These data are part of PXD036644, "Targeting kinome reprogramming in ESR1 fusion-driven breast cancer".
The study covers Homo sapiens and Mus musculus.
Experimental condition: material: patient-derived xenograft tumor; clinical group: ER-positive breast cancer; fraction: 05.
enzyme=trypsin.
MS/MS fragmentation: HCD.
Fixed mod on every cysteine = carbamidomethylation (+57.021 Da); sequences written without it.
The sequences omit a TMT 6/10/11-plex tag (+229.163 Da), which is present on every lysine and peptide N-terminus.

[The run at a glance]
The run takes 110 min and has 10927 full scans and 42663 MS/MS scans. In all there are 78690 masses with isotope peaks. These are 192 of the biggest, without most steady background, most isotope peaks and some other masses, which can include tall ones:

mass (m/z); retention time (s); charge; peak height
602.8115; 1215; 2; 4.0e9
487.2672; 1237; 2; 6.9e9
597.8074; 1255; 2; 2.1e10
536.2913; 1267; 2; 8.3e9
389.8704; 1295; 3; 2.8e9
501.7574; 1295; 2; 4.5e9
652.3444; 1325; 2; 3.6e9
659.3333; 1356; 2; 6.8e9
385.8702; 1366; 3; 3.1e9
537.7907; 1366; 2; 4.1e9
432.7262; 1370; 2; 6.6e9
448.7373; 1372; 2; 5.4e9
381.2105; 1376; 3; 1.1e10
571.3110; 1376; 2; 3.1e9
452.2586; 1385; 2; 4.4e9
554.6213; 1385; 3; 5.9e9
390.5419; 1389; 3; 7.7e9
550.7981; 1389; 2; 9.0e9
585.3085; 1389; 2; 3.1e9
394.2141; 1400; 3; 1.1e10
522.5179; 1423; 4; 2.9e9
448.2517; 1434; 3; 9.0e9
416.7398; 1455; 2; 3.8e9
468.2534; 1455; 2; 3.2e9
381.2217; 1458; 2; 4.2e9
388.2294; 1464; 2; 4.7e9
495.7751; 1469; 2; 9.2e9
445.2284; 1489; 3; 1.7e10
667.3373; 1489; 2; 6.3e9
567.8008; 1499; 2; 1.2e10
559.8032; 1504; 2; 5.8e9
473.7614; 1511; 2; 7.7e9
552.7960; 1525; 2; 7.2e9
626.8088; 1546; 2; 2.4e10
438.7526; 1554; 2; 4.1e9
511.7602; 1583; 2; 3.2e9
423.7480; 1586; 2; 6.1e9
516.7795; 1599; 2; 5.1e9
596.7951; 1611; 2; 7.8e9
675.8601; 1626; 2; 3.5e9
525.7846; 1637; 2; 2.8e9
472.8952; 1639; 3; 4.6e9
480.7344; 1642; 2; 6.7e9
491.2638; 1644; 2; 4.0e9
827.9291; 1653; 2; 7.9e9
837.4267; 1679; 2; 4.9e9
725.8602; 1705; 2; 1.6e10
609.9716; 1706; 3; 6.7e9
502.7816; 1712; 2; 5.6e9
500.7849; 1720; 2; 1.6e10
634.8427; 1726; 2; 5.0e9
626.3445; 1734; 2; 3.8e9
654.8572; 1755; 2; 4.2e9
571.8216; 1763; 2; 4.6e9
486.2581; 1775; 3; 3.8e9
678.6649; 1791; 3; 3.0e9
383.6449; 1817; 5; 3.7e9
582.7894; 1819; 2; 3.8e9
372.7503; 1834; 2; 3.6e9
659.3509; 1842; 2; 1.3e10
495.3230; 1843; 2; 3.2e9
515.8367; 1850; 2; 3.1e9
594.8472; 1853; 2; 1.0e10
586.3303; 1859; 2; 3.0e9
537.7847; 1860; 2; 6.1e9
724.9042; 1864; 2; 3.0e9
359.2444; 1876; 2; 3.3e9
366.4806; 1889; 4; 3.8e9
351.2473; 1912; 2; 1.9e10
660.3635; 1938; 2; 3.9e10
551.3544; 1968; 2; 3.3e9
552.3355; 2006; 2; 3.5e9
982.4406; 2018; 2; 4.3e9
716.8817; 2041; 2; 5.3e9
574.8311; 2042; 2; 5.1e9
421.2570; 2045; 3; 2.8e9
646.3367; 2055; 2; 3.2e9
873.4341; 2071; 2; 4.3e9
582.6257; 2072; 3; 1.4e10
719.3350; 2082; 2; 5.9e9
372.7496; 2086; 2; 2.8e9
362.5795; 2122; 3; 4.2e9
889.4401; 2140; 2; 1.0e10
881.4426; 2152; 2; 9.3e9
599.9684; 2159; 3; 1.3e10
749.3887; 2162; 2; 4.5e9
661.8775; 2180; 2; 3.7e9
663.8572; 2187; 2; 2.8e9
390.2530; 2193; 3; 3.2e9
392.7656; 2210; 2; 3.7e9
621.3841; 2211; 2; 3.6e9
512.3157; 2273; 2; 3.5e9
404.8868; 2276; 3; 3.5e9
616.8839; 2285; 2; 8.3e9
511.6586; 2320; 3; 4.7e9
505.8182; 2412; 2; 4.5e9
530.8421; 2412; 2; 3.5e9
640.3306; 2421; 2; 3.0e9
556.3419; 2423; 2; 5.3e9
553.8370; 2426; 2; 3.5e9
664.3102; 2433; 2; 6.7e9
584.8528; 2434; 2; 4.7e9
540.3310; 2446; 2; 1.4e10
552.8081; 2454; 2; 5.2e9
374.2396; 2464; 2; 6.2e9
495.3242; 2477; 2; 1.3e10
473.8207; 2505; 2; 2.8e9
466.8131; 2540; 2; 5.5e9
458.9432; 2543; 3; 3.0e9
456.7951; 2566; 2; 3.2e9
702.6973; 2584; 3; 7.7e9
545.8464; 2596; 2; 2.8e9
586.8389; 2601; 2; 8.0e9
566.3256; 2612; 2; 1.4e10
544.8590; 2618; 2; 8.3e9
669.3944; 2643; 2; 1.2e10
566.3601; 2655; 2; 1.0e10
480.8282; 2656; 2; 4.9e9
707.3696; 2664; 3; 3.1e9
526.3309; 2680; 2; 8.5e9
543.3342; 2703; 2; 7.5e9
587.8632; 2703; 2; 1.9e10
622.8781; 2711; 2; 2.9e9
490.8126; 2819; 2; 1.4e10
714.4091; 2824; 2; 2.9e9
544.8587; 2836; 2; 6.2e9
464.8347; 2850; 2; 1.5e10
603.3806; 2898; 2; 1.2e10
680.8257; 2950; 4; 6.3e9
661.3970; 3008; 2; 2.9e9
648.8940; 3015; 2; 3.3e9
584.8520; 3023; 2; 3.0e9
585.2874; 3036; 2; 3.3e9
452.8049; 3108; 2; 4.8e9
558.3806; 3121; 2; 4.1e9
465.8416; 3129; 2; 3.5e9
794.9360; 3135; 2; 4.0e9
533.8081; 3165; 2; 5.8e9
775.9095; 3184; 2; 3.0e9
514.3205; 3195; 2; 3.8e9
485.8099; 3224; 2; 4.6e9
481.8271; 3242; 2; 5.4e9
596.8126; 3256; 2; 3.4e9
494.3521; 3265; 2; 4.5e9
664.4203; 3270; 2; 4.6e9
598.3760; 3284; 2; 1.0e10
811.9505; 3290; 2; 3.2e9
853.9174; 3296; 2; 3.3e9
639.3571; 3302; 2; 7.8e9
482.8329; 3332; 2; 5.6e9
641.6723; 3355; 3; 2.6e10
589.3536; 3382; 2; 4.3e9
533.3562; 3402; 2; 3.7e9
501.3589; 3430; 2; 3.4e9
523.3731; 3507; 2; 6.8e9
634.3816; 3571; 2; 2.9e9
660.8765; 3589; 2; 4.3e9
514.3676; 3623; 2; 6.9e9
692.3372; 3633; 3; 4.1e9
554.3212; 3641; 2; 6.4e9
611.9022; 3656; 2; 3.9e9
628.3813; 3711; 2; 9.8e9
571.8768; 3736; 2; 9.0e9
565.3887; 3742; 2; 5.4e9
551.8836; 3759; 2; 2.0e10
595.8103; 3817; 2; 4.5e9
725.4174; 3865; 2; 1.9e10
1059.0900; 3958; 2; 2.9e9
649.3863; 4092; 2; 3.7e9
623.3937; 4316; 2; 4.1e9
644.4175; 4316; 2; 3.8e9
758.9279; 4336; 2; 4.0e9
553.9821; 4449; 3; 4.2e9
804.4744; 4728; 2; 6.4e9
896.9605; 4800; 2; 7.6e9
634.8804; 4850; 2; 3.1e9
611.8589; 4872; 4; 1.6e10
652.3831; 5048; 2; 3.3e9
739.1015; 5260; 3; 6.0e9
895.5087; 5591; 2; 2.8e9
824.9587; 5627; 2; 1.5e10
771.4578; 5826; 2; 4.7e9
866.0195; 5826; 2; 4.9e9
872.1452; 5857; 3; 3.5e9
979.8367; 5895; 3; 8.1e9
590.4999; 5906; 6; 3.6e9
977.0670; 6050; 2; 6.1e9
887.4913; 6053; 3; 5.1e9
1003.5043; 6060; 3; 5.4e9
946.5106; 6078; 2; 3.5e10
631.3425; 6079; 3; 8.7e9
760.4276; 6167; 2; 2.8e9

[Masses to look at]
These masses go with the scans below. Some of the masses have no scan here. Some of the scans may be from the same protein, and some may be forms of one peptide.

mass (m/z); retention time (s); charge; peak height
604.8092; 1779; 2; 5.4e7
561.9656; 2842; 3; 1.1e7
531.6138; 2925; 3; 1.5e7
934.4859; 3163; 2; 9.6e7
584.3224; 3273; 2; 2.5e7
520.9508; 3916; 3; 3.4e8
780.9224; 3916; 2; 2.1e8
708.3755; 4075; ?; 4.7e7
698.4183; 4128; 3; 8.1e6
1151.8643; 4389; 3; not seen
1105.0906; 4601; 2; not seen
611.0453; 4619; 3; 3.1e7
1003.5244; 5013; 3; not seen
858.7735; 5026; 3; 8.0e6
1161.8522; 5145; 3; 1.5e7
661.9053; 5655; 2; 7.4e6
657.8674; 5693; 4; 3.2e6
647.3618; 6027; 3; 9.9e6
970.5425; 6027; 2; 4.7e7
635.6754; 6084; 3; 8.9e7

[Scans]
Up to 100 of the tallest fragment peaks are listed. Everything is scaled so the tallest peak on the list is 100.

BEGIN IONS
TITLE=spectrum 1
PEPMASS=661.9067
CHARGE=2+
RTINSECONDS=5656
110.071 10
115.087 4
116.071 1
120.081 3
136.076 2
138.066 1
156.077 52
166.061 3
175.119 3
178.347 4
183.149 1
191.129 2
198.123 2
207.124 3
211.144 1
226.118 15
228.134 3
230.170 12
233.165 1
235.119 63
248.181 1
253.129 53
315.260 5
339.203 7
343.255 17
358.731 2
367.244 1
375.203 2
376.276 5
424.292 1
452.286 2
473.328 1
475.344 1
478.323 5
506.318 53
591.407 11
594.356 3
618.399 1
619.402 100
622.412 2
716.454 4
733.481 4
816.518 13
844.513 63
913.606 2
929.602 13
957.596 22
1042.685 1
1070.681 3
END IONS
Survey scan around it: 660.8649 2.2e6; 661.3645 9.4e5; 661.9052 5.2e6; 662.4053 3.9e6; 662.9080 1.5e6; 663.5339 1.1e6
Best match: LYLPQLIPH [0.99]
Source protein: Serine/threonine-protein kinase mTOR (MTOR, P42345)
Annotation:
Imm-H: 110.071
Imm-Y: 136.076
y1-H2O: 138.066
y1: 156.077
LP-CO internal: 183.149
PQ-CO internal: 198.123
LP internal: 211.144
PQ internal: 226.118
cleaved tag: 230.170
y2-H2O: 235.119
y2: 253.129
a1: 315.260
LPQ internal: 339.203
b1: 343.255
LPQL internal: 452.286
a2: 478.323
b2: 506.318
a3: 591.407
b3: 619.402
b4: 716.454
a5: 816.518
b5: 844.513
a6: 929.602
b6: 957.596
a7: 1042.685
b7: 1070.681

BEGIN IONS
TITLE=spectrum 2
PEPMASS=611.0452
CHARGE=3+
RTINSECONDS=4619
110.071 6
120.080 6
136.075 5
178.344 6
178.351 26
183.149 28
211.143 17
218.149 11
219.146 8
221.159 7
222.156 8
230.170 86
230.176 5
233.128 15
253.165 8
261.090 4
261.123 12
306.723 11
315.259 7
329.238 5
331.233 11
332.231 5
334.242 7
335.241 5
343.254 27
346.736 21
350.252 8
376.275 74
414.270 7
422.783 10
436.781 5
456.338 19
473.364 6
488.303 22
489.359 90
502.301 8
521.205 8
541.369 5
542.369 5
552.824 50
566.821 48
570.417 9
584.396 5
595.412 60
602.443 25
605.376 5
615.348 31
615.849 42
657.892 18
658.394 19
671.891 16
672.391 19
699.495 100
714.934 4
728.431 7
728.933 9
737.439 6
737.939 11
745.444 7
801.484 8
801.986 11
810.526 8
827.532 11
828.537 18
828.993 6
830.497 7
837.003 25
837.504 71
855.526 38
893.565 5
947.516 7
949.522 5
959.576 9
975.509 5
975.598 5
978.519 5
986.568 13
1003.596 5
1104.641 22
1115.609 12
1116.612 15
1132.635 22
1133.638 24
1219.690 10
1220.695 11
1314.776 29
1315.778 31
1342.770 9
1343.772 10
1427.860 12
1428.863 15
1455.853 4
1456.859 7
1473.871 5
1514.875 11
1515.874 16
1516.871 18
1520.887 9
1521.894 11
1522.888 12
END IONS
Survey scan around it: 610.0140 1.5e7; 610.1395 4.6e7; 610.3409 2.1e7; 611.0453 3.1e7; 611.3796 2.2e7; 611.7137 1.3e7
Best match: LIRPYMEPILK [0.99]
Source protein: Serine/threonine-protein kinase mTOR (MTOR, P42345)
Annotation:
Imm-Y: 136.075
PI-CO internal: 183.149
PI internal: 211.143
cleaved tag: 230.170
PY-CO internal: 233.128
ME internal: 261.090
PY internal: 261.123
b3^2: 306.723
a1: 315.259
b1: 343.254
b4-NH3^2: 346.736
y4^2: 350.252
y1: 376.275
b5^2: 436.781
b2: 456.338
y2: 489.359
b6^2: 502.301
PYME internal: 521.205
y7-H2O^2: 552.824
b7^2: 566.821
b3-NH3: 595.412
y3: 602.443
precursor-NH3^3: 605.376
b8^2: 615.348
b8^2 iso1: 615.849
b9^2: 671.891
b9^2 iso1: 672.391
y4: 699.495
b10^2: 728.431
b10^2 iso1: 728.933
y5-H2O: 810.526
y5: 828.537
b5-NH3: 855.526
y6: 959.576
a6: 975.598
b6-NH3: 986.568
b6: 1003.596
a7: 1104.641
b7-NH3: 1115.609
b7-NH3 iso1: 1116.612
b7: 1132.635
b7 iso1: 1133.638
y8: 1219.690
y8 iso1: 1220.695
a9: 1314.776
a9 iso1: 1315.778
b9: 1342.770
b9 iso1: 1343.772
a10: 1427.860
a10 iso1: 1428.863
b10: 1455.853
b10 iso1: 1456.859

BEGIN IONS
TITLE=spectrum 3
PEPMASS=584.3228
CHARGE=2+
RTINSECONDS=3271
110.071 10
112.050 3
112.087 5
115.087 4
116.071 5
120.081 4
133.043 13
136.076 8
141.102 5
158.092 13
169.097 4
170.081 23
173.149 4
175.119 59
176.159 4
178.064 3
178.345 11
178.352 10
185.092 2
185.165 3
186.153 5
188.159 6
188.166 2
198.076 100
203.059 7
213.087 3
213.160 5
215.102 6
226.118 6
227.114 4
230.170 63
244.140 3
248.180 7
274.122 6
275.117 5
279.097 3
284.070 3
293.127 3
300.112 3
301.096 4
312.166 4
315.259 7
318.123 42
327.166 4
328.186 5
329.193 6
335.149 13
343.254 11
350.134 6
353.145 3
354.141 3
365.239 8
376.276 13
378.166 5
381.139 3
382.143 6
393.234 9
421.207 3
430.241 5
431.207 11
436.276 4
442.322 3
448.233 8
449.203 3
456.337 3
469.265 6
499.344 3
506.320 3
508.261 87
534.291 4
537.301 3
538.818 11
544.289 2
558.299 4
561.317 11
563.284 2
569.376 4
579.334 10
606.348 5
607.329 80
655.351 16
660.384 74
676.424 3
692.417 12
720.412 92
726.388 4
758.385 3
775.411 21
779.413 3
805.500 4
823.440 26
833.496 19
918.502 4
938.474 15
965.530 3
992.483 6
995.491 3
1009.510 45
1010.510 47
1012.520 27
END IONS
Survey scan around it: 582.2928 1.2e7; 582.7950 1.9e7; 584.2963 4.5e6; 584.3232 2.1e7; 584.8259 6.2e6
Best match: YDVLICR [0.99]
Source protein: Serine/threonine-protein kinase mTOR (MTOR, P42345)
Annotation:
Imm-R-NH3: 112.087
Imm-C(cam): 133.043
Imm-Y: 136.076
y1-NH3: 158.092
y1: 175.119
VL-CO internal: 185.165
VL internal: 213.160
DV internal: 215.102
cleaved tag: 230.170
IC internal: 274.122
y2-NH3: 318.123
DVL internal: 328.186
y2: 335.149
a1: 365.239
b1: 393.234
y3-NH3: 431.207
y3: 448.233
b2: 508.261
y4-NH3: 544.289
y4: 561.317
a3: 579.334
b3: 607.329
y5: 660.384
a4: 692.417
b4: 720.412
y6-NH3: 758.385
y6: 775.411
a5: 805.500
b5: 833.496

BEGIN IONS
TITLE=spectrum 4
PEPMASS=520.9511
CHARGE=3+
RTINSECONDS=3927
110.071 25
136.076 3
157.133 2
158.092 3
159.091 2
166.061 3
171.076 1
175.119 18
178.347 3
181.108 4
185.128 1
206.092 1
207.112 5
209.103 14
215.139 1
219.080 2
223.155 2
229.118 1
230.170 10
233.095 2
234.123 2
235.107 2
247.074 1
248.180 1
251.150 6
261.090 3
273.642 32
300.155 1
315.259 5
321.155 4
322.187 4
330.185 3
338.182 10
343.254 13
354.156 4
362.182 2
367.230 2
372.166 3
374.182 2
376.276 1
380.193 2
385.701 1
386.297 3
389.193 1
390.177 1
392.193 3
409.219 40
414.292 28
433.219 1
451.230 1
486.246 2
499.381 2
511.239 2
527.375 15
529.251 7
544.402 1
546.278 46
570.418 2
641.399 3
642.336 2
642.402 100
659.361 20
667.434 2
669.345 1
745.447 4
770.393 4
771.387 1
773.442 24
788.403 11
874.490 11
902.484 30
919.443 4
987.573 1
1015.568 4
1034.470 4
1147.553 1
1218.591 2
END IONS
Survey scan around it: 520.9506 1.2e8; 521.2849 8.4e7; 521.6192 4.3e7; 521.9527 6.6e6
Best match: LALDMEIHAYR [0.99]
Source protein: Prelamin-A/C (LMNA, P02545)
Annotation:
Imm-H: 110.071
Imm-Y: 136.076
AL-CO internal: 157.133
y1-NH3: 158.092
y1: 175.119
HA-CO internal: 181.108
AL internal: 185.128
AY-CO internal: 207.112
HA internal: 209.103
DM-CO internal: 219.080
IH-CO internal: 223.155
LD internal: 229.118
cleaved tag: 230.170
ME-CO internal: 233.095
AY internal: 235.107
DM internal: 247.074
IH internal: 251.150
ME internal: 261.090
y4^2: 273.642
ALD internal: 300.155
a1: 315.259
y2-NH3: 321.155
IHA internal: 322.187
y5^2: 330.185
y2: 338.182
b1: 343.254
EIH-H2O internal: 362.182
HAY internal: 372.166
EIH internal: 380.193
y6-H2O^2: 385.701
a2: 386.297
y3-NH3: 392.193
y3: 409.219
b2: 414.292
EIHA internal: 451.230
a3: 499.381
b3: 527.375
y4-NH3: 529.251
y4: 546.278
y5-NH3: 642.336
b4: 642.402
y5: 659.361
a5: 745.447
y6-H2O: 770.393
b5: 773.442
y6: 788.403
a6: 874.490
b6: 902.484
y7: 919.443
a7: 987.573
b7: 1015.568
y8: 1034.470
y9: 1147.553
y10: 1218.591

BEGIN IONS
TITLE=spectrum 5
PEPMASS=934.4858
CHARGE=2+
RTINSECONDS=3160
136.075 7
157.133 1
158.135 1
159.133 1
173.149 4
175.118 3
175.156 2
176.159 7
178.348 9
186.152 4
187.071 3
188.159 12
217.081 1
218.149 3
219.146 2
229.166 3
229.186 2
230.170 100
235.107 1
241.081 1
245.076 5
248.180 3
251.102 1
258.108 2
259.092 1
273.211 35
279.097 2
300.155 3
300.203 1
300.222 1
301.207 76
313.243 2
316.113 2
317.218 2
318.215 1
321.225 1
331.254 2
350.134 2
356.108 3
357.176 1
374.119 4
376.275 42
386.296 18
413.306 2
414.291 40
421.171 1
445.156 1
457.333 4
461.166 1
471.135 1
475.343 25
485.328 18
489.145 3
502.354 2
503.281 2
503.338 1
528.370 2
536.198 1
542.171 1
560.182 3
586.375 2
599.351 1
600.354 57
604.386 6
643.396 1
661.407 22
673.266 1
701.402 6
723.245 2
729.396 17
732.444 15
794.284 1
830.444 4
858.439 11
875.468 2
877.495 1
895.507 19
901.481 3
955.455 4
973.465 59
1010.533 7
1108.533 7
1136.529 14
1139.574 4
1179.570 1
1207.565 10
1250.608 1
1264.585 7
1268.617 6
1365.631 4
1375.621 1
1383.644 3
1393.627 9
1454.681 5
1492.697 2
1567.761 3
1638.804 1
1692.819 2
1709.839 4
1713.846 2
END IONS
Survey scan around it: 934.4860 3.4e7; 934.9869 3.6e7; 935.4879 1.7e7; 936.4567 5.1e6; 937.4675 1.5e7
Best match: QELEEMM[+15.9949]ENLK [0.45] or QELEEM[+15.9949]MENLK [0.40] or something else [0.15]
Localization is not certain.
Source protein: UDP-glucuronosyltransferase (Ugt1a5, B2RT14, Mus musculus), if the peptide is right
Annotation, taking the likeliest candidate:
cleaved tag: 230.170
ENL internal: 357.176
y1: 376.275
y3-NH3: 586.375
b3: 600.354
a4: 701.402
b4: 729.396
y4: 732.444
a5: 830.444
b5: 858.439
y6: 1010.533
b7: 1136.529
y7: 1139.574
y8-H2O: 1250.608
y8: 1268.617
b10: 1492.697

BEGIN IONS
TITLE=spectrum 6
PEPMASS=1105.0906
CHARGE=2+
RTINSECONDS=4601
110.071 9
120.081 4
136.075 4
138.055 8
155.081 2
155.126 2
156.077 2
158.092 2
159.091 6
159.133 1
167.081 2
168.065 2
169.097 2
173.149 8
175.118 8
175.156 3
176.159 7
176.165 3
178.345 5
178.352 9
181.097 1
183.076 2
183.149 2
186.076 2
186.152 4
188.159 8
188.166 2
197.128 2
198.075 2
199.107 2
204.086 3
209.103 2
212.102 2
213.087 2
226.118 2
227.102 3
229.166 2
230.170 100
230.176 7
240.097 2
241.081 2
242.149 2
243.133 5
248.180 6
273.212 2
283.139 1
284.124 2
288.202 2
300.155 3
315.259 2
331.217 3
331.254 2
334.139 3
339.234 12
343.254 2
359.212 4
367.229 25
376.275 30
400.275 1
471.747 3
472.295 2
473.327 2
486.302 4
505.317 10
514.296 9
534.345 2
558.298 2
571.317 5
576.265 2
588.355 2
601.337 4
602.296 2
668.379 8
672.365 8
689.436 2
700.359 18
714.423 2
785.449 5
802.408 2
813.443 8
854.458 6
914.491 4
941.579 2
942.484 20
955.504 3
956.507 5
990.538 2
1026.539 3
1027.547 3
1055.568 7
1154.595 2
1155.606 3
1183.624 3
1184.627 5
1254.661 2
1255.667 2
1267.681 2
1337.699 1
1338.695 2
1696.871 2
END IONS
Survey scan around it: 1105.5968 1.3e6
Best match: HFGELEIQATWYEK [0.99]
Source protein: Serine/threonine-protein kinase mTOR (MTOR, P42345)
Annotation:
Imm-H: 110.071
Imm-F: 120.081
Imm-Y: 136.075
Imm-W: 159.091
cleaved tag: 230.170
GEL internal: 300.155
FGE internal: 334.139
a1: 339.234
b1: 367.229
y1: 376.275
a2: 486.302
y2: 505.317
b2: 514.296
b3: 571.317
y3: 668.379
a4: 672.365
b4: 700.359
a5: 785.449
b5: 813.443
y4: 854.458
a6: 914.491
b6: 942.484
y5: 955.504
y6: 1026.539
y6 iso1: 1027.547
b7: 1055.568
y7: 1154.595
b8: 1183.624
b9: 1254.661
b9 iso1: 1255.667
y8: 1267.681
b10-H2O: 1337.699
b10-NH3: 1338.695

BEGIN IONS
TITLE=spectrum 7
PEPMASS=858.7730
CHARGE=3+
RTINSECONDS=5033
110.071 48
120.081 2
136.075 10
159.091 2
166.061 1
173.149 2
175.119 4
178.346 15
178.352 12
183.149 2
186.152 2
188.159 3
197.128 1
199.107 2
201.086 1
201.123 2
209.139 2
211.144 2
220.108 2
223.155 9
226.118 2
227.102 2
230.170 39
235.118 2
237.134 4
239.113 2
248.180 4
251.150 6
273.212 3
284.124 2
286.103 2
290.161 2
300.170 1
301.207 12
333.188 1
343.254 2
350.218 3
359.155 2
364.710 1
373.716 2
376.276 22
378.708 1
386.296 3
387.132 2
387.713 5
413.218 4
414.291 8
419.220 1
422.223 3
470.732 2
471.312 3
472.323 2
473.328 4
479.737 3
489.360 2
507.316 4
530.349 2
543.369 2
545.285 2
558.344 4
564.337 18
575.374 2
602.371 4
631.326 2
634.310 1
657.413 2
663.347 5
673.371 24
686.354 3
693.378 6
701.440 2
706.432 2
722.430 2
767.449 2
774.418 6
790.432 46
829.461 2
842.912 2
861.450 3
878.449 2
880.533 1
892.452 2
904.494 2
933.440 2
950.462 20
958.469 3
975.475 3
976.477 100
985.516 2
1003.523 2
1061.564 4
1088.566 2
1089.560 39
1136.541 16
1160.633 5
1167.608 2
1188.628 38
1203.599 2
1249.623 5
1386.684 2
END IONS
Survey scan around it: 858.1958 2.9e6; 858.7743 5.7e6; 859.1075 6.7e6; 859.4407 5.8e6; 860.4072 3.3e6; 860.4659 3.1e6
Best match: AIGSDTSDIVHIWCPEGMK [0.99]
Source protein: Centromere protein U (CENPU, Q71F23)
Annotation:
Imm-H: 110.071
Imm-W: 159.091
PE-CO internal: 199.107
VH-CO internal: 209.139
HI-CO internal: 223.155
PE internal: 227.102
cleaved tag: 230.170
VH internal: 237.134
HI internal: 251.150
a1: 273.212
PEG internal: 284.124
IW internal: 300.170
b1: 301.207
IVH internal: 350.218
y1: 376.276
a2: 386.296
CPE internal: 387.132
b2: 414.291
b3: 471.312
y2: 507.316
a4: 530.349
b4: 558.344
y3: 564.337
b11^2: 663.347
b5: 673.371
y4: 693.378
b6: 774.418
y5: 790.432
b7: 861.450
y6-NH3: 933.440
y6: 950.462
b8-H2O: 958.469
b8: 976.477
a9: 1061.564
b9: 1089.560
y7: 1136.541
a10: 1160.633
b10: 1188.628
y8: 1249.623
y9: 1386.684

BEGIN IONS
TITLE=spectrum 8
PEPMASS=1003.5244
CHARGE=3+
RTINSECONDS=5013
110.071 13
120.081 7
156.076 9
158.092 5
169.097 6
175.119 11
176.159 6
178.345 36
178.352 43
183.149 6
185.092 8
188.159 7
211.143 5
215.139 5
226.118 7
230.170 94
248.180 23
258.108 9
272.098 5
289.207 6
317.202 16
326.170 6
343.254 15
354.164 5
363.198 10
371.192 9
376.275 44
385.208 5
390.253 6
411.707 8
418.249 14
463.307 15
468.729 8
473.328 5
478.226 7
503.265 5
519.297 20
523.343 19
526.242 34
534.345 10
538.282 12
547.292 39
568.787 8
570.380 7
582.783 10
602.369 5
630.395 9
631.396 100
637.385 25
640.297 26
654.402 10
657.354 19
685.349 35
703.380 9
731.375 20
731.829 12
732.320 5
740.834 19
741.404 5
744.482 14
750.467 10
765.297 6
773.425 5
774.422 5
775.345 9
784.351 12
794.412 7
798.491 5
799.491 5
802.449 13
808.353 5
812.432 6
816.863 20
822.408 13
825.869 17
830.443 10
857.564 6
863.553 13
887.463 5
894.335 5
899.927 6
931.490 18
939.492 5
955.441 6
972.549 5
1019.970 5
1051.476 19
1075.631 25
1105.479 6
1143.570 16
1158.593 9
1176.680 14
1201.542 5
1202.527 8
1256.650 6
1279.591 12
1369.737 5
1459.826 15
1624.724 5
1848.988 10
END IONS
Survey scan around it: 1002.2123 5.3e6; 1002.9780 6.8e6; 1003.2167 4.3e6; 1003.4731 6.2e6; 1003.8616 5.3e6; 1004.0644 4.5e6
Best match: N[-17.0265]GPGFHNDIDSNSTIQEILIPASK [0.70] or something else [0.30]
Source protein: Far upstream element-binding protein 3 (FUBP3, Q96I24), if the peptide is right
Annotation:
Imm-H: 110.071
Imm-F: 120.081
cleaved tag: 230.170
IQE internal: 371.192
y1: 376.275
b6^2: 411.707
y2: 463.307
b7^2: 468.729
b8^2: 526.242
y3: 534.345
b4: 538.282
b9^2: 582.783
y4: 631.396
b10^2: 640.297
a5: 657.354
b5: 685.349
b12-H2O^2: 731.829
b12-NH3^2: 732.320
b12^2: 740.834
y5: 744.482
b13-H2O^2: 775.345
b13^2: 784.351
a6: 794.412
b6: 822.408
b14-H2O^2: 825.869
y6: 857.564
b16^2: 955.441
b17^2: 1019.970
b8: 1051.476
b10: 1279.591

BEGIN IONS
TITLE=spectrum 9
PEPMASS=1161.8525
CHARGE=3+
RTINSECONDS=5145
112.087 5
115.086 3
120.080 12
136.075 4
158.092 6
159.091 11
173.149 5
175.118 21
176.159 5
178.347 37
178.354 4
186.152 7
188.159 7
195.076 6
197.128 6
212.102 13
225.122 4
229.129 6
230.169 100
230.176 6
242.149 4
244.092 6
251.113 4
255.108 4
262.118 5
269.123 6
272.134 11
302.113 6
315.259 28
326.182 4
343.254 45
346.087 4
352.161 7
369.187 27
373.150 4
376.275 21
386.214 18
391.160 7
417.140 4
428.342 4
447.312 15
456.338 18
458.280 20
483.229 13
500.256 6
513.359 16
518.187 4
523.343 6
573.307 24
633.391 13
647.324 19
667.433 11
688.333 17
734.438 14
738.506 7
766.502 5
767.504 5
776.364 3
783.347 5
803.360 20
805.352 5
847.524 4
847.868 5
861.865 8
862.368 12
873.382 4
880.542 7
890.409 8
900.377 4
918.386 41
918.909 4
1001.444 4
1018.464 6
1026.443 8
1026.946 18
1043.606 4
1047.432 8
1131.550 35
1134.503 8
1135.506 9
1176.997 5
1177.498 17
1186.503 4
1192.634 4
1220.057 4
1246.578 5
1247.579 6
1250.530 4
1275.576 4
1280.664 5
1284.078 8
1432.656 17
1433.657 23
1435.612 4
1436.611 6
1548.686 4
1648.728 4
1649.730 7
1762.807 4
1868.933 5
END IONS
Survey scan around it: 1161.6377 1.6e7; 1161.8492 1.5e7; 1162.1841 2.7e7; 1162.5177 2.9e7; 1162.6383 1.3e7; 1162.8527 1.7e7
Best match: IDDDDDERENFEITDWDLQNEFNPNR [0.99]
Source protein: Tuftelin-interacting protein 11 (TFIP11, Q9UBB9)
Annotation:
Imm-R-NH3: 112.087
Imm-F: 120.080
y1-NH3: 158.092
Imm-W: 159.091
y1: 175.118
NP internal: 212.102
cleaved tag: 230.169
LQ internal: 242.149
EN internal: 244.092
NF internal: 262.118
y2-NH3: 272.134
DW internal: 302.113
a1: 315.259
b1: 343.254
DDD internal: 346.087
y3-NH3: 369.187
ENF-H2O internal: 373.150
y3: 386.214
ENF internal: 391.160
DWD internal: 417.140
b2: 458.280
y4-NH3: 483.229
y4: 500.256
TDWD internal: 518.187
b3: 573.307
y5: 647.324
b4: 688.333
y6: 776.364
b5: 803.360
b12^2: 861.865
b12^2 iso1: 862.368
y7-NH3: 873.382
y7: 890.409
b6-H2O: 900.377
b6: 918.386
y8-NH3: 1001.444
y8: 1018.464
b15^2: 1026.443
b15^2 iso1: 1026.946
b7: 1047.432
y9: 1131.550
b17^2: 1176.997
b8-NH3: 1186.503
y10: 1246.578
y10 iso1: 1247.579
y11: 1432.656
y11 iso1: 1433.657
y13: 1648.728
Likely interfering peptide: LLGPGVNYSGCQITWAK/2 at m/z 1161.64, with y1 376.275, y2 447.312, b2 456.338, b3 513.359, y3 633.391, b5 667.433, y4 734.438, b6 766.502, y5 847.524, b7 880.542, b8 1043.606, y8 1192.634

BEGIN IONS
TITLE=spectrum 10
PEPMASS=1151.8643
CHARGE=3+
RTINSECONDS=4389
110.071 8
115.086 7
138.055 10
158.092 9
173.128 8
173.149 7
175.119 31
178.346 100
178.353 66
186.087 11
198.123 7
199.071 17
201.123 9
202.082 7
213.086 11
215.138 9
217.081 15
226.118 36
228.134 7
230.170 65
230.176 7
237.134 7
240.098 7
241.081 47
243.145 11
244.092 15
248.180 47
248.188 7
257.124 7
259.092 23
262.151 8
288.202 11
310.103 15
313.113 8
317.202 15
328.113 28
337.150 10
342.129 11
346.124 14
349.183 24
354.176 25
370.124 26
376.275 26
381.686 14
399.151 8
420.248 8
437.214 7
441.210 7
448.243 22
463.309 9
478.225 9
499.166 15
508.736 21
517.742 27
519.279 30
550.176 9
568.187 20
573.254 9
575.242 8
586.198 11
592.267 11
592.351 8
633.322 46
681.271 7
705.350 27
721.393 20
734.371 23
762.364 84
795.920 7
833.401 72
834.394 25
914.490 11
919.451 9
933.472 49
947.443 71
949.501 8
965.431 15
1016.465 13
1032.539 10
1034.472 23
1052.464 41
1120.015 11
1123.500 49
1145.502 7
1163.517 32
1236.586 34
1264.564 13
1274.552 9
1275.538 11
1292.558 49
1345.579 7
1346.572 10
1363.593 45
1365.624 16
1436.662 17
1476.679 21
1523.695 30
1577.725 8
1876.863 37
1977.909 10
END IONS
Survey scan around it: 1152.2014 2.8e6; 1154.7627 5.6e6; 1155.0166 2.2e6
Best match: SMANEANSEEAITPQQSAELASMELNESSR [0.99]
Source protein: Nuclear receptor corepressor 2 (NCOR2, Q9Y618)
Annotation:
y1-NH3: 158.092
y1: 175.119
AN internal: 186.087
PQ-CO internal: 198.123
SE-H2O internal: 199.071
NS internal: 202.082
IT internal: 215.138
SE internal: 217.081
PQ internal: 226.118
LN internal: 228.134
cleaved tag: 230.170
EE-H2O internal: 241.081
NE internal: 244.092
QQ internal: 257.124
EE internal: 259.092
y2: 262.151
b1: 317.202
SEE-H2O internal: 328.113
SEE internal: 346.124
y3: 349.183
PQQ internal: 354.176
a2: 420.248
PQQS internal: 441.210
b2: 448.243
y4: 478.225
b3: 519.279
y5-NH3: 575.242
y5: 592.267
b4: 633.322
y6: 705.350
a5: 734.371
b5: 762.364
b6: 833.401
y7: 834.394
a7: 919.451
b7: 947.443
y8: 965.431
b8-H2O: 1016.465
b8: 1034.472
y9: 1052.464
y10: 1123.500
b9-H2O: 1145.502
b9: 1163.517
y11: 1236.586
a10: 1264.564
b10-H2O: 1274.552
b10-NH3: 1275.538
b10: 1292.558
b11-H2O: 1345.579
b11-NH3: 1346.572
b11: 1363.593
y12: 1365.624
y13: 1436.662
b12: 1476.679
y14: 1523.695
b13: 1577.725
y17: 1876.863
y18: 1977.909

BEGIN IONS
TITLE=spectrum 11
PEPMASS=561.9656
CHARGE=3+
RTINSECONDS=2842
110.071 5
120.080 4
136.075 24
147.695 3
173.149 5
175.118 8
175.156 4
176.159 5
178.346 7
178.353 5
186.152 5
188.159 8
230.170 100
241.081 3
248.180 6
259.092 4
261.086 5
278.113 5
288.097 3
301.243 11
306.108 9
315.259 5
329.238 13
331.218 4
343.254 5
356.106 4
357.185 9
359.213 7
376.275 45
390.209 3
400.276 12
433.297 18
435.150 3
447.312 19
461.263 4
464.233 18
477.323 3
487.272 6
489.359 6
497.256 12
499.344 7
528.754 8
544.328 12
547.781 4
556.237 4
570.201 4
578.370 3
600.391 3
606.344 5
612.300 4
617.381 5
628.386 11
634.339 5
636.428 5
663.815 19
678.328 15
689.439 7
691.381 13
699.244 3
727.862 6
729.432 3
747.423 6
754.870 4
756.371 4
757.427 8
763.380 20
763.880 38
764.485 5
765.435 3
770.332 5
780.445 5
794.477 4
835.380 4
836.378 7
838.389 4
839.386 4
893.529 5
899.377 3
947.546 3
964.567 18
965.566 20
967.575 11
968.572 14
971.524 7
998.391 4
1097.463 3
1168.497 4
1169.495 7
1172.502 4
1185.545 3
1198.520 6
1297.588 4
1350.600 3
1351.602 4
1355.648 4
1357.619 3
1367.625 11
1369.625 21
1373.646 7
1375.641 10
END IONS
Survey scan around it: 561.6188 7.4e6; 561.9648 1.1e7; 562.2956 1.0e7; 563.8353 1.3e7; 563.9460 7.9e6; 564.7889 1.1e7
Best match: unknown

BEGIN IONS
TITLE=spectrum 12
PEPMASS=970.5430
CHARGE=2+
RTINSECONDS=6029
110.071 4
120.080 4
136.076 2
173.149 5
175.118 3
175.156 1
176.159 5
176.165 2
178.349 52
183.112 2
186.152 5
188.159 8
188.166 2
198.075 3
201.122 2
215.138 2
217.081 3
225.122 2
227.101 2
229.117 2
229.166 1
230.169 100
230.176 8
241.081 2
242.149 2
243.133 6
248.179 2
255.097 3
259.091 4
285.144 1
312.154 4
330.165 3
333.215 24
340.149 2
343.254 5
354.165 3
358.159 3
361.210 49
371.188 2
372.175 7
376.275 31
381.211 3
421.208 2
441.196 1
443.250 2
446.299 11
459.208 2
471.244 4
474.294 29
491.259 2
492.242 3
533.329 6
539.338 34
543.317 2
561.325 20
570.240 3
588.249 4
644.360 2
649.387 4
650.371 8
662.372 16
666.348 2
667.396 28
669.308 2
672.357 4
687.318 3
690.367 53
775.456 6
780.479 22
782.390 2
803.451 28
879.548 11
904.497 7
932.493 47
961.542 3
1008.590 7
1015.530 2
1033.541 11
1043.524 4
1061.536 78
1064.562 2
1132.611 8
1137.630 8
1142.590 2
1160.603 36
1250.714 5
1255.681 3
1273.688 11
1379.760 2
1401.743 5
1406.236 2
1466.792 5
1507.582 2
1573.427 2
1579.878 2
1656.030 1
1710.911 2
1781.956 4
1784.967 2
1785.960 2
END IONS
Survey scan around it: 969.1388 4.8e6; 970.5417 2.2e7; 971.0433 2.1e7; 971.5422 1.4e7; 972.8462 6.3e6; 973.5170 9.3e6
Best match: MLSELEEVIQYK [0.99]
Source protein: Serine/threonine-protein kinase mTOR (MTOR, P42345)
Annotation:
Imm-Y: 136.076
LS-H2O internal: 183.112
LS internal: 201.122
EL-CO internal: 215.138
SE internal: 217.081
EL-H2O internal: 225.122
EV internal: 229.117
cleaved tag: 230.169
EE-H2O internal: 241.081
IQ internal: 242.149
EL internal: 243.133
EE internal: 259.091
LSE-H2O internal: 312.154
LSE internal: 330.165
a1: 333.215
EEV-H2O internal: 340.149
ELE-H2O internal: 354.165
EEV internal: 358.159
b1: 361.210
ELE internal: 372.175
y1: 376.275
LSEL internal: 443.250
a2: 446.299
SELE internal: 459.208
LEEV internal: 471.244
b2: 474.294
a3: 533.329
y2: 539.338
b3-H2O: 543.317
b3: 561.325
y3-H2O: 649.387
y3-NH3: 650.371
a4: 662.372
y3: 667.396
b4-H2O: 672.357
b4: 690.367
a5: 775.456
y4: 780.479
b5: 803.451
y5: 879.548
a6: 904.497
b6: 932.493
precursor-H2O^2: 961.542
y6: 1008.590
a7: 1033.541
b7-H2O: 1043.524
b7: 1061.536
a8: 1132.611
y7: 1137.630
b8-H2O: 1142.590
b8: 1160.603
y8: 1250.714
b9-H2O: 1255.681
b9: 1273.688
y9: 1379.760
b10: 1401.743
y10: 1466.792
y11: 1579.878

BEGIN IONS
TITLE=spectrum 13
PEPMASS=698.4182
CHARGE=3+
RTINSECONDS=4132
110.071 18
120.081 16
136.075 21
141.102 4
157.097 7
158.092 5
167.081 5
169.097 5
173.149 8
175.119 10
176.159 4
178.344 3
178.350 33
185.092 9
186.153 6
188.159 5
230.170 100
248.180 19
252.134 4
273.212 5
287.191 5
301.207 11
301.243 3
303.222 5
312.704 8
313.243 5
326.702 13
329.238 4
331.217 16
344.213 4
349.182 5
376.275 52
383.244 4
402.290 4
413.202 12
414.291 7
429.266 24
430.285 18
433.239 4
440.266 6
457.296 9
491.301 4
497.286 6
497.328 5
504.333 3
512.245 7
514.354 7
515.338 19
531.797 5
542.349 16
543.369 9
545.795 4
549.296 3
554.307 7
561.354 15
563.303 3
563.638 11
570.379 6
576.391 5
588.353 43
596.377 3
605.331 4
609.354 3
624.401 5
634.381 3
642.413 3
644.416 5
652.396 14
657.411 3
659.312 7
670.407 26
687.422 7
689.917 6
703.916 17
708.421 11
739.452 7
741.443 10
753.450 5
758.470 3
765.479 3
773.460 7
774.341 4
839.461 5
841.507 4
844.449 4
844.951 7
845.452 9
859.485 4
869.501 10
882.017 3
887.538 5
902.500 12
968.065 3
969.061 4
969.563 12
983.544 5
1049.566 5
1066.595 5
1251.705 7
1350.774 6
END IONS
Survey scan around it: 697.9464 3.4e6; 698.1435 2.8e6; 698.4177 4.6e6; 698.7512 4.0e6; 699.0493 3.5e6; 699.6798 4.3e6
Best match: TVITEEFKVPDK [0.99]
Source protein: Far upstream element-binding protein 3 (FUBP3, Q96I24)
Annotation:
Imm-F: 120.081
cleaved tag: 230.170
a1: 303.222
b1: 331.217
y4^2: 344.213
y1: 376.275
a2: 402.290
b2: 430.285
y2: 491.301
b3: 543.369
y3: 588.353
y6^2: 596.377
b4: 644.416
y4: 687.422
b8^2: 703.916
b9^2: 753.450
b5: 773.460
b11^2: 859.485
y11^2: 882.017
b6: 902.500
b7: 1049.566

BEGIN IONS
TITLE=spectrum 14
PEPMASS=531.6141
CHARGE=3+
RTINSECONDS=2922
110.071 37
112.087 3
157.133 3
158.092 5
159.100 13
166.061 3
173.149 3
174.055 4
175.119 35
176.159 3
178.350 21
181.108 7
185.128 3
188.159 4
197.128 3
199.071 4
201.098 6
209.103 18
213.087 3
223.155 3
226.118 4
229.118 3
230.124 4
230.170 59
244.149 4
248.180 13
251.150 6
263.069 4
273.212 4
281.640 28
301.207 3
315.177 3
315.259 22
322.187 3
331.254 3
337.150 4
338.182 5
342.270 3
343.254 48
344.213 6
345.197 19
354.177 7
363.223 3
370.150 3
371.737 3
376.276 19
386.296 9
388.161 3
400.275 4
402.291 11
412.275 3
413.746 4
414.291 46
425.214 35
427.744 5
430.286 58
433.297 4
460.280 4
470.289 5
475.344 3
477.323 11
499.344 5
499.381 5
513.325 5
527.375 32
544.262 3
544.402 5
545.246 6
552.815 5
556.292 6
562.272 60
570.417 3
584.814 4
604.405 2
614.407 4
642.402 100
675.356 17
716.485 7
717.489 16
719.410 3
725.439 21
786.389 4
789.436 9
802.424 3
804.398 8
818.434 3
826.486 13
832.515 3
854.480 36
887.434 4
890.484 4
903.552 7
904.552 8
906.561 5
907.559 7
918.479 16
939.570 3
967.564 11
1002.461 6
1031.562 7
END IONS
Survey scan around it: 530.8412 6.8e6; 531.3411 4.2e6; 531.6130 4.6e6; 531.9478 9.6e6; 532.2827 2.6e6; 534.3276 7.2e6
Best match: unidentified

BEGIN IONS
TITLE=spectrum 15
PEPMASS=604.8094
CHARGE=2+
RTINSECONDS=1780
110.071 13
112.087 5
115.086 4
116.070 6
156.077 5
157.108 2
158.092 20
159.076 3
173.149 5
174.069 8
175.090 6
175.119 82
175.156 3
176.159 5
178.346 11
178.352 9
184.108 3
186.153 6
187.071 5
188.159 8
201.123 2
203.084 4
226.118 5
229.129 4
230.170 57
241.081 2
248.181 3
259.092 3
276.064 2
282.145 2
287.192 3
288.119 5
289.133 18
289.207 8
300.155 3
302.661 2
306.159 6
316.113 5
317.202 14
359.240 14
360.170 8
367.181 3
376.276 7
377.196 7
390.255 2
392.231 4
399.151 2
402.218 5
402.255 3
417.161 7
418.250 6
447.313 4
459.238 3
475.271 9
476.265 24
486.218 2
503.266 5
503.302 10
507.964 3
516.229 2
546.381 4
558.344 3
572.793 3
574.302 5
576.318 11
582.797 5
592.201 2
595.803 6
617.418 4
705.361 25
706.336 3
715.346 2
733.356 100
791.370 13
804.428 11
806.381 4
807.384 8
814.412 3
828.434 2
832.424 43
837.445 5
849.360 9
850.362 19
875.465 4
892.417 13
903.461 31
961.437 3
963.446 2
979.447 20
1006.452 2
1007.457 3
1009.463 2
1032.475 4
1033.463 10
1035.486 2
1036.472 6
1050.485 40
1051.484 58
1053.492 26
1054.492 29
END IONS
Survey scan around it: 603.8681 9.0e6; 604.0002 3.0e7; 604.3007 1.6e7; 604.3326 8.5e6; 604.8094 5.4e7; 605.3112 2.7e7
Best match: STGEEVAMR [0.99]
Source protein: Prelamin-A/C (LMNA, P02545)
Annotation:
Imm-R-NH3: 112.087
y1-H2O: 157.108
y1-NH3: 158.092
TG internal: 159.076
AM-CO internal: 175.090
y1: 175.119
GE internal: 187.071
AM internal: 203.084
cleaved tag: 230.170
EE-H2O internal: 241.081
EE internal: 259.092
EVA-H2O internal: 282.145
TGE internal: 288.119
y2-NH3: 289.133
a1: 289.207
EVA internal: 300.155
y2: 306.159
GEE internal: 316.113
b1: 317.202
y3-NH3: 360.170
y3: 377.196
a2: 390.255
TGEE internal: 417.161
b2: 418.250
y4-NH3: 459.238
b3: 475.271
y4: 476.265
precursor-H2O^2: 595.803
a5: 705.361
b5-H2O: 715.346
b5: 733.356
y7: 791.370
a6: 804.428
b6-H2O: 814.412
b6: 832.424
a7: 875.465
y8: 892.417
b7: 903.461

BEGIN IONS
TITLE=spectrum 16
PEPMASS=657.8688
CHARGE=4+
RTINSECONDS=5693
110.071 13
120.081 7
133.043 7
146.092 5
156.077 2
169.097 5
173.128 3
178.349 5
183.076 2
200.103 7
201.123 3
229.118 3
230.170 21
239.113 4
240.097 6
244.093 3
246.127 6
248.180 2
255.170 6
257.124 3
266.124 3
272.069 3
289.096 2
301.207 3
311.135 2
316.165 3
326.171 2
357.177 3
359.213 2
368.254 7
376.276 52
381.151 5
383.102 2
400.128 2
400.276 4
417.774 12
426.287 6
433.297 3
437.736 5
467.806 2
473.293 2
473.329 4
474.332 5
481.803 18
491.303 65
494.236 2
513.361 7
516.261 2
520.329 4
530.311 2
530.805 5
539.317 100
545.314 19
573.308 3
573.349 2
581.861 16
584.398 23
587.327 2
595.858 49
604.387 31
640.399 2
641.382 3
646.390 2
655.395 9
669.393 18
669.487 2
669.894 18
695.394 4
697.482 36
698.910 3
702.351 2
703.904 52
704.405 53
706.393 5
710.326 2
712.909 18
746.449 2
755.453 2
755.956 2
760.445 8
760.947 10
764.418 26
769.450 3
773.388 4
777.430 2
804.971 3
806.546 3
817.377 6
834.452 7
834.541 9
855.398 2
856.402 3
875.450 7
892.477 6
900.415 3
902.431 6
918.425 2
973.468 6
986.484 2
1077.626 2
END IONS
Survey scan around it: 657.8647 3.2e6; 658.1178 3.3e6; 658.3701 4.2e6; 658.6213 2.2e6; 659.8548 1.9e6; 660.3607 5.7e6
Best match: AVLALHQDLFSLAQQCIDK [0.99]
Source protein: Serine/threonine-protein kinase mTOR (MTOR, P42345)
Annotation:
Imm-H: 110.071
Imm-F: 120.081
Imm-C(cam): 133.043
SL-CO internal: 173.128
AQ internal: 200.103
SL internal: 201.123
DL internal: 229.118
cleaved tag: 230.170
QD internal: 244.093
QQ internal: 257.124
HQ internal: 266.124
QC internal: 289.096
b1: 301.207
QDL internal: 357.177
y1: 376.276
HQD internal: 381.151
b2: 400.276
b6^2: 417.774
y5-H2O^2: 437.736
y2-H2O: 473.293
b7^2: 481.803
y2: 491.303
LHQD internal: 494.236
b3: 513.361
b8-H2O^2: 530.311
b8-NH3^2: 530.805
b8^2: 539.317
b4: 584.398
b9^2: 595.858
y3: 604.387
b10^2: 669.393
a5: 669.487
b10^2 iso1: 669.894
b5: 697.482
b11-H2O^2: 703.904
b11-H2O^2 iso1: 704.405
b11^2: 712.909
b12-H2O^2: 760.445
b12-H2O^2 iso1: 760.947
y4: 764.418
b12^2: 769.450
b13^2: 804.971
a6: 806.546
b6: 834.541
y5-NH3: 875.450
y5: 892.477
b8: 1077.626

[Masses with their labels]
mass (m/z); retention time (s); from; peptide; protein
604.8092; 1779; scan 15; STGEEVAMR; LMNA
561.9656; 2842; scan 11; not assigned; -
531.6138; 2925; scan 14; not assigned; -
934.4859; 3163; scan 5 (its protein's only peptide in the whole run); QELEEMM[+15.9949]ENLK (only a guess); Ugt1a5, if the peptide is right (rests on one peptide)
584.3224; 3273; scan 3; YDVLICR; MTOR
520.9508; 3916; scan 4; LALDMEIHAYR; LMNA
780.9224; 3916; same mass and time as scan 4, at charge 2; LALDMEIHAYR; LMNA
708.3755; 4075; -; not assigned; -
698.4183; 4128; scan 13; TVITEEFKVPDK; FUBP3
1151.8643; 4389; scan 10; SMANEANSEEAITPQQSAELASMELNESSR; NCOR2
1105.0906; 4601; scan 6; HFGELEIQATWYEK; MTOR
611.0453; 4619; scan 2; LIRPYMEPILK; MTOR
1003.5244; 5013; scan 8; N[-17.0265]GPGFHNDIDSNSTIQEILIPASK (uncertain); FUBP3, if the peptide is right
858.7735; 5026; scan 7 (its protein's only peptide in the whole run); AIGSDTSDIVHIWCPEGMK; CENPU (rests on one peptide)
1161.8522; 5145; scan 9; IDDDDDERENFEITDWDLQNEFNPNR; TFIP11
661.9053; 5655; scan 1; LYLPQLIPH; MTOR
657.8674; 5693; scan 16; AVLALHQDLFSLAQQCIDK; MTOR
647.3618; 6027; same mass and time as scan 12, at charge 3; MLSELEEVIQYK; MTOR
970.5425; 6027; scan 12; MLSELEEVIQYK; MTOR
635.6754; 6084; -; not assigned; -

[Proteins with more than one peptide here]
- Scans 1, 2, 3, 6, 12 and 16: 6 peptides of Serine/threonine-protein kinase mTOR (MTOR, P42345). These scans cover residues 767-777, 1069-1077, 1209-1215, 1439-1452, 1548-1566 and 1595-1606 of its 2549 residues.
- Scans 4 and 15: 2 peptides of Prelamin-A/C (LMNA, P02545). These scans cover residues 367-377 and 533-541 of its 664 residues.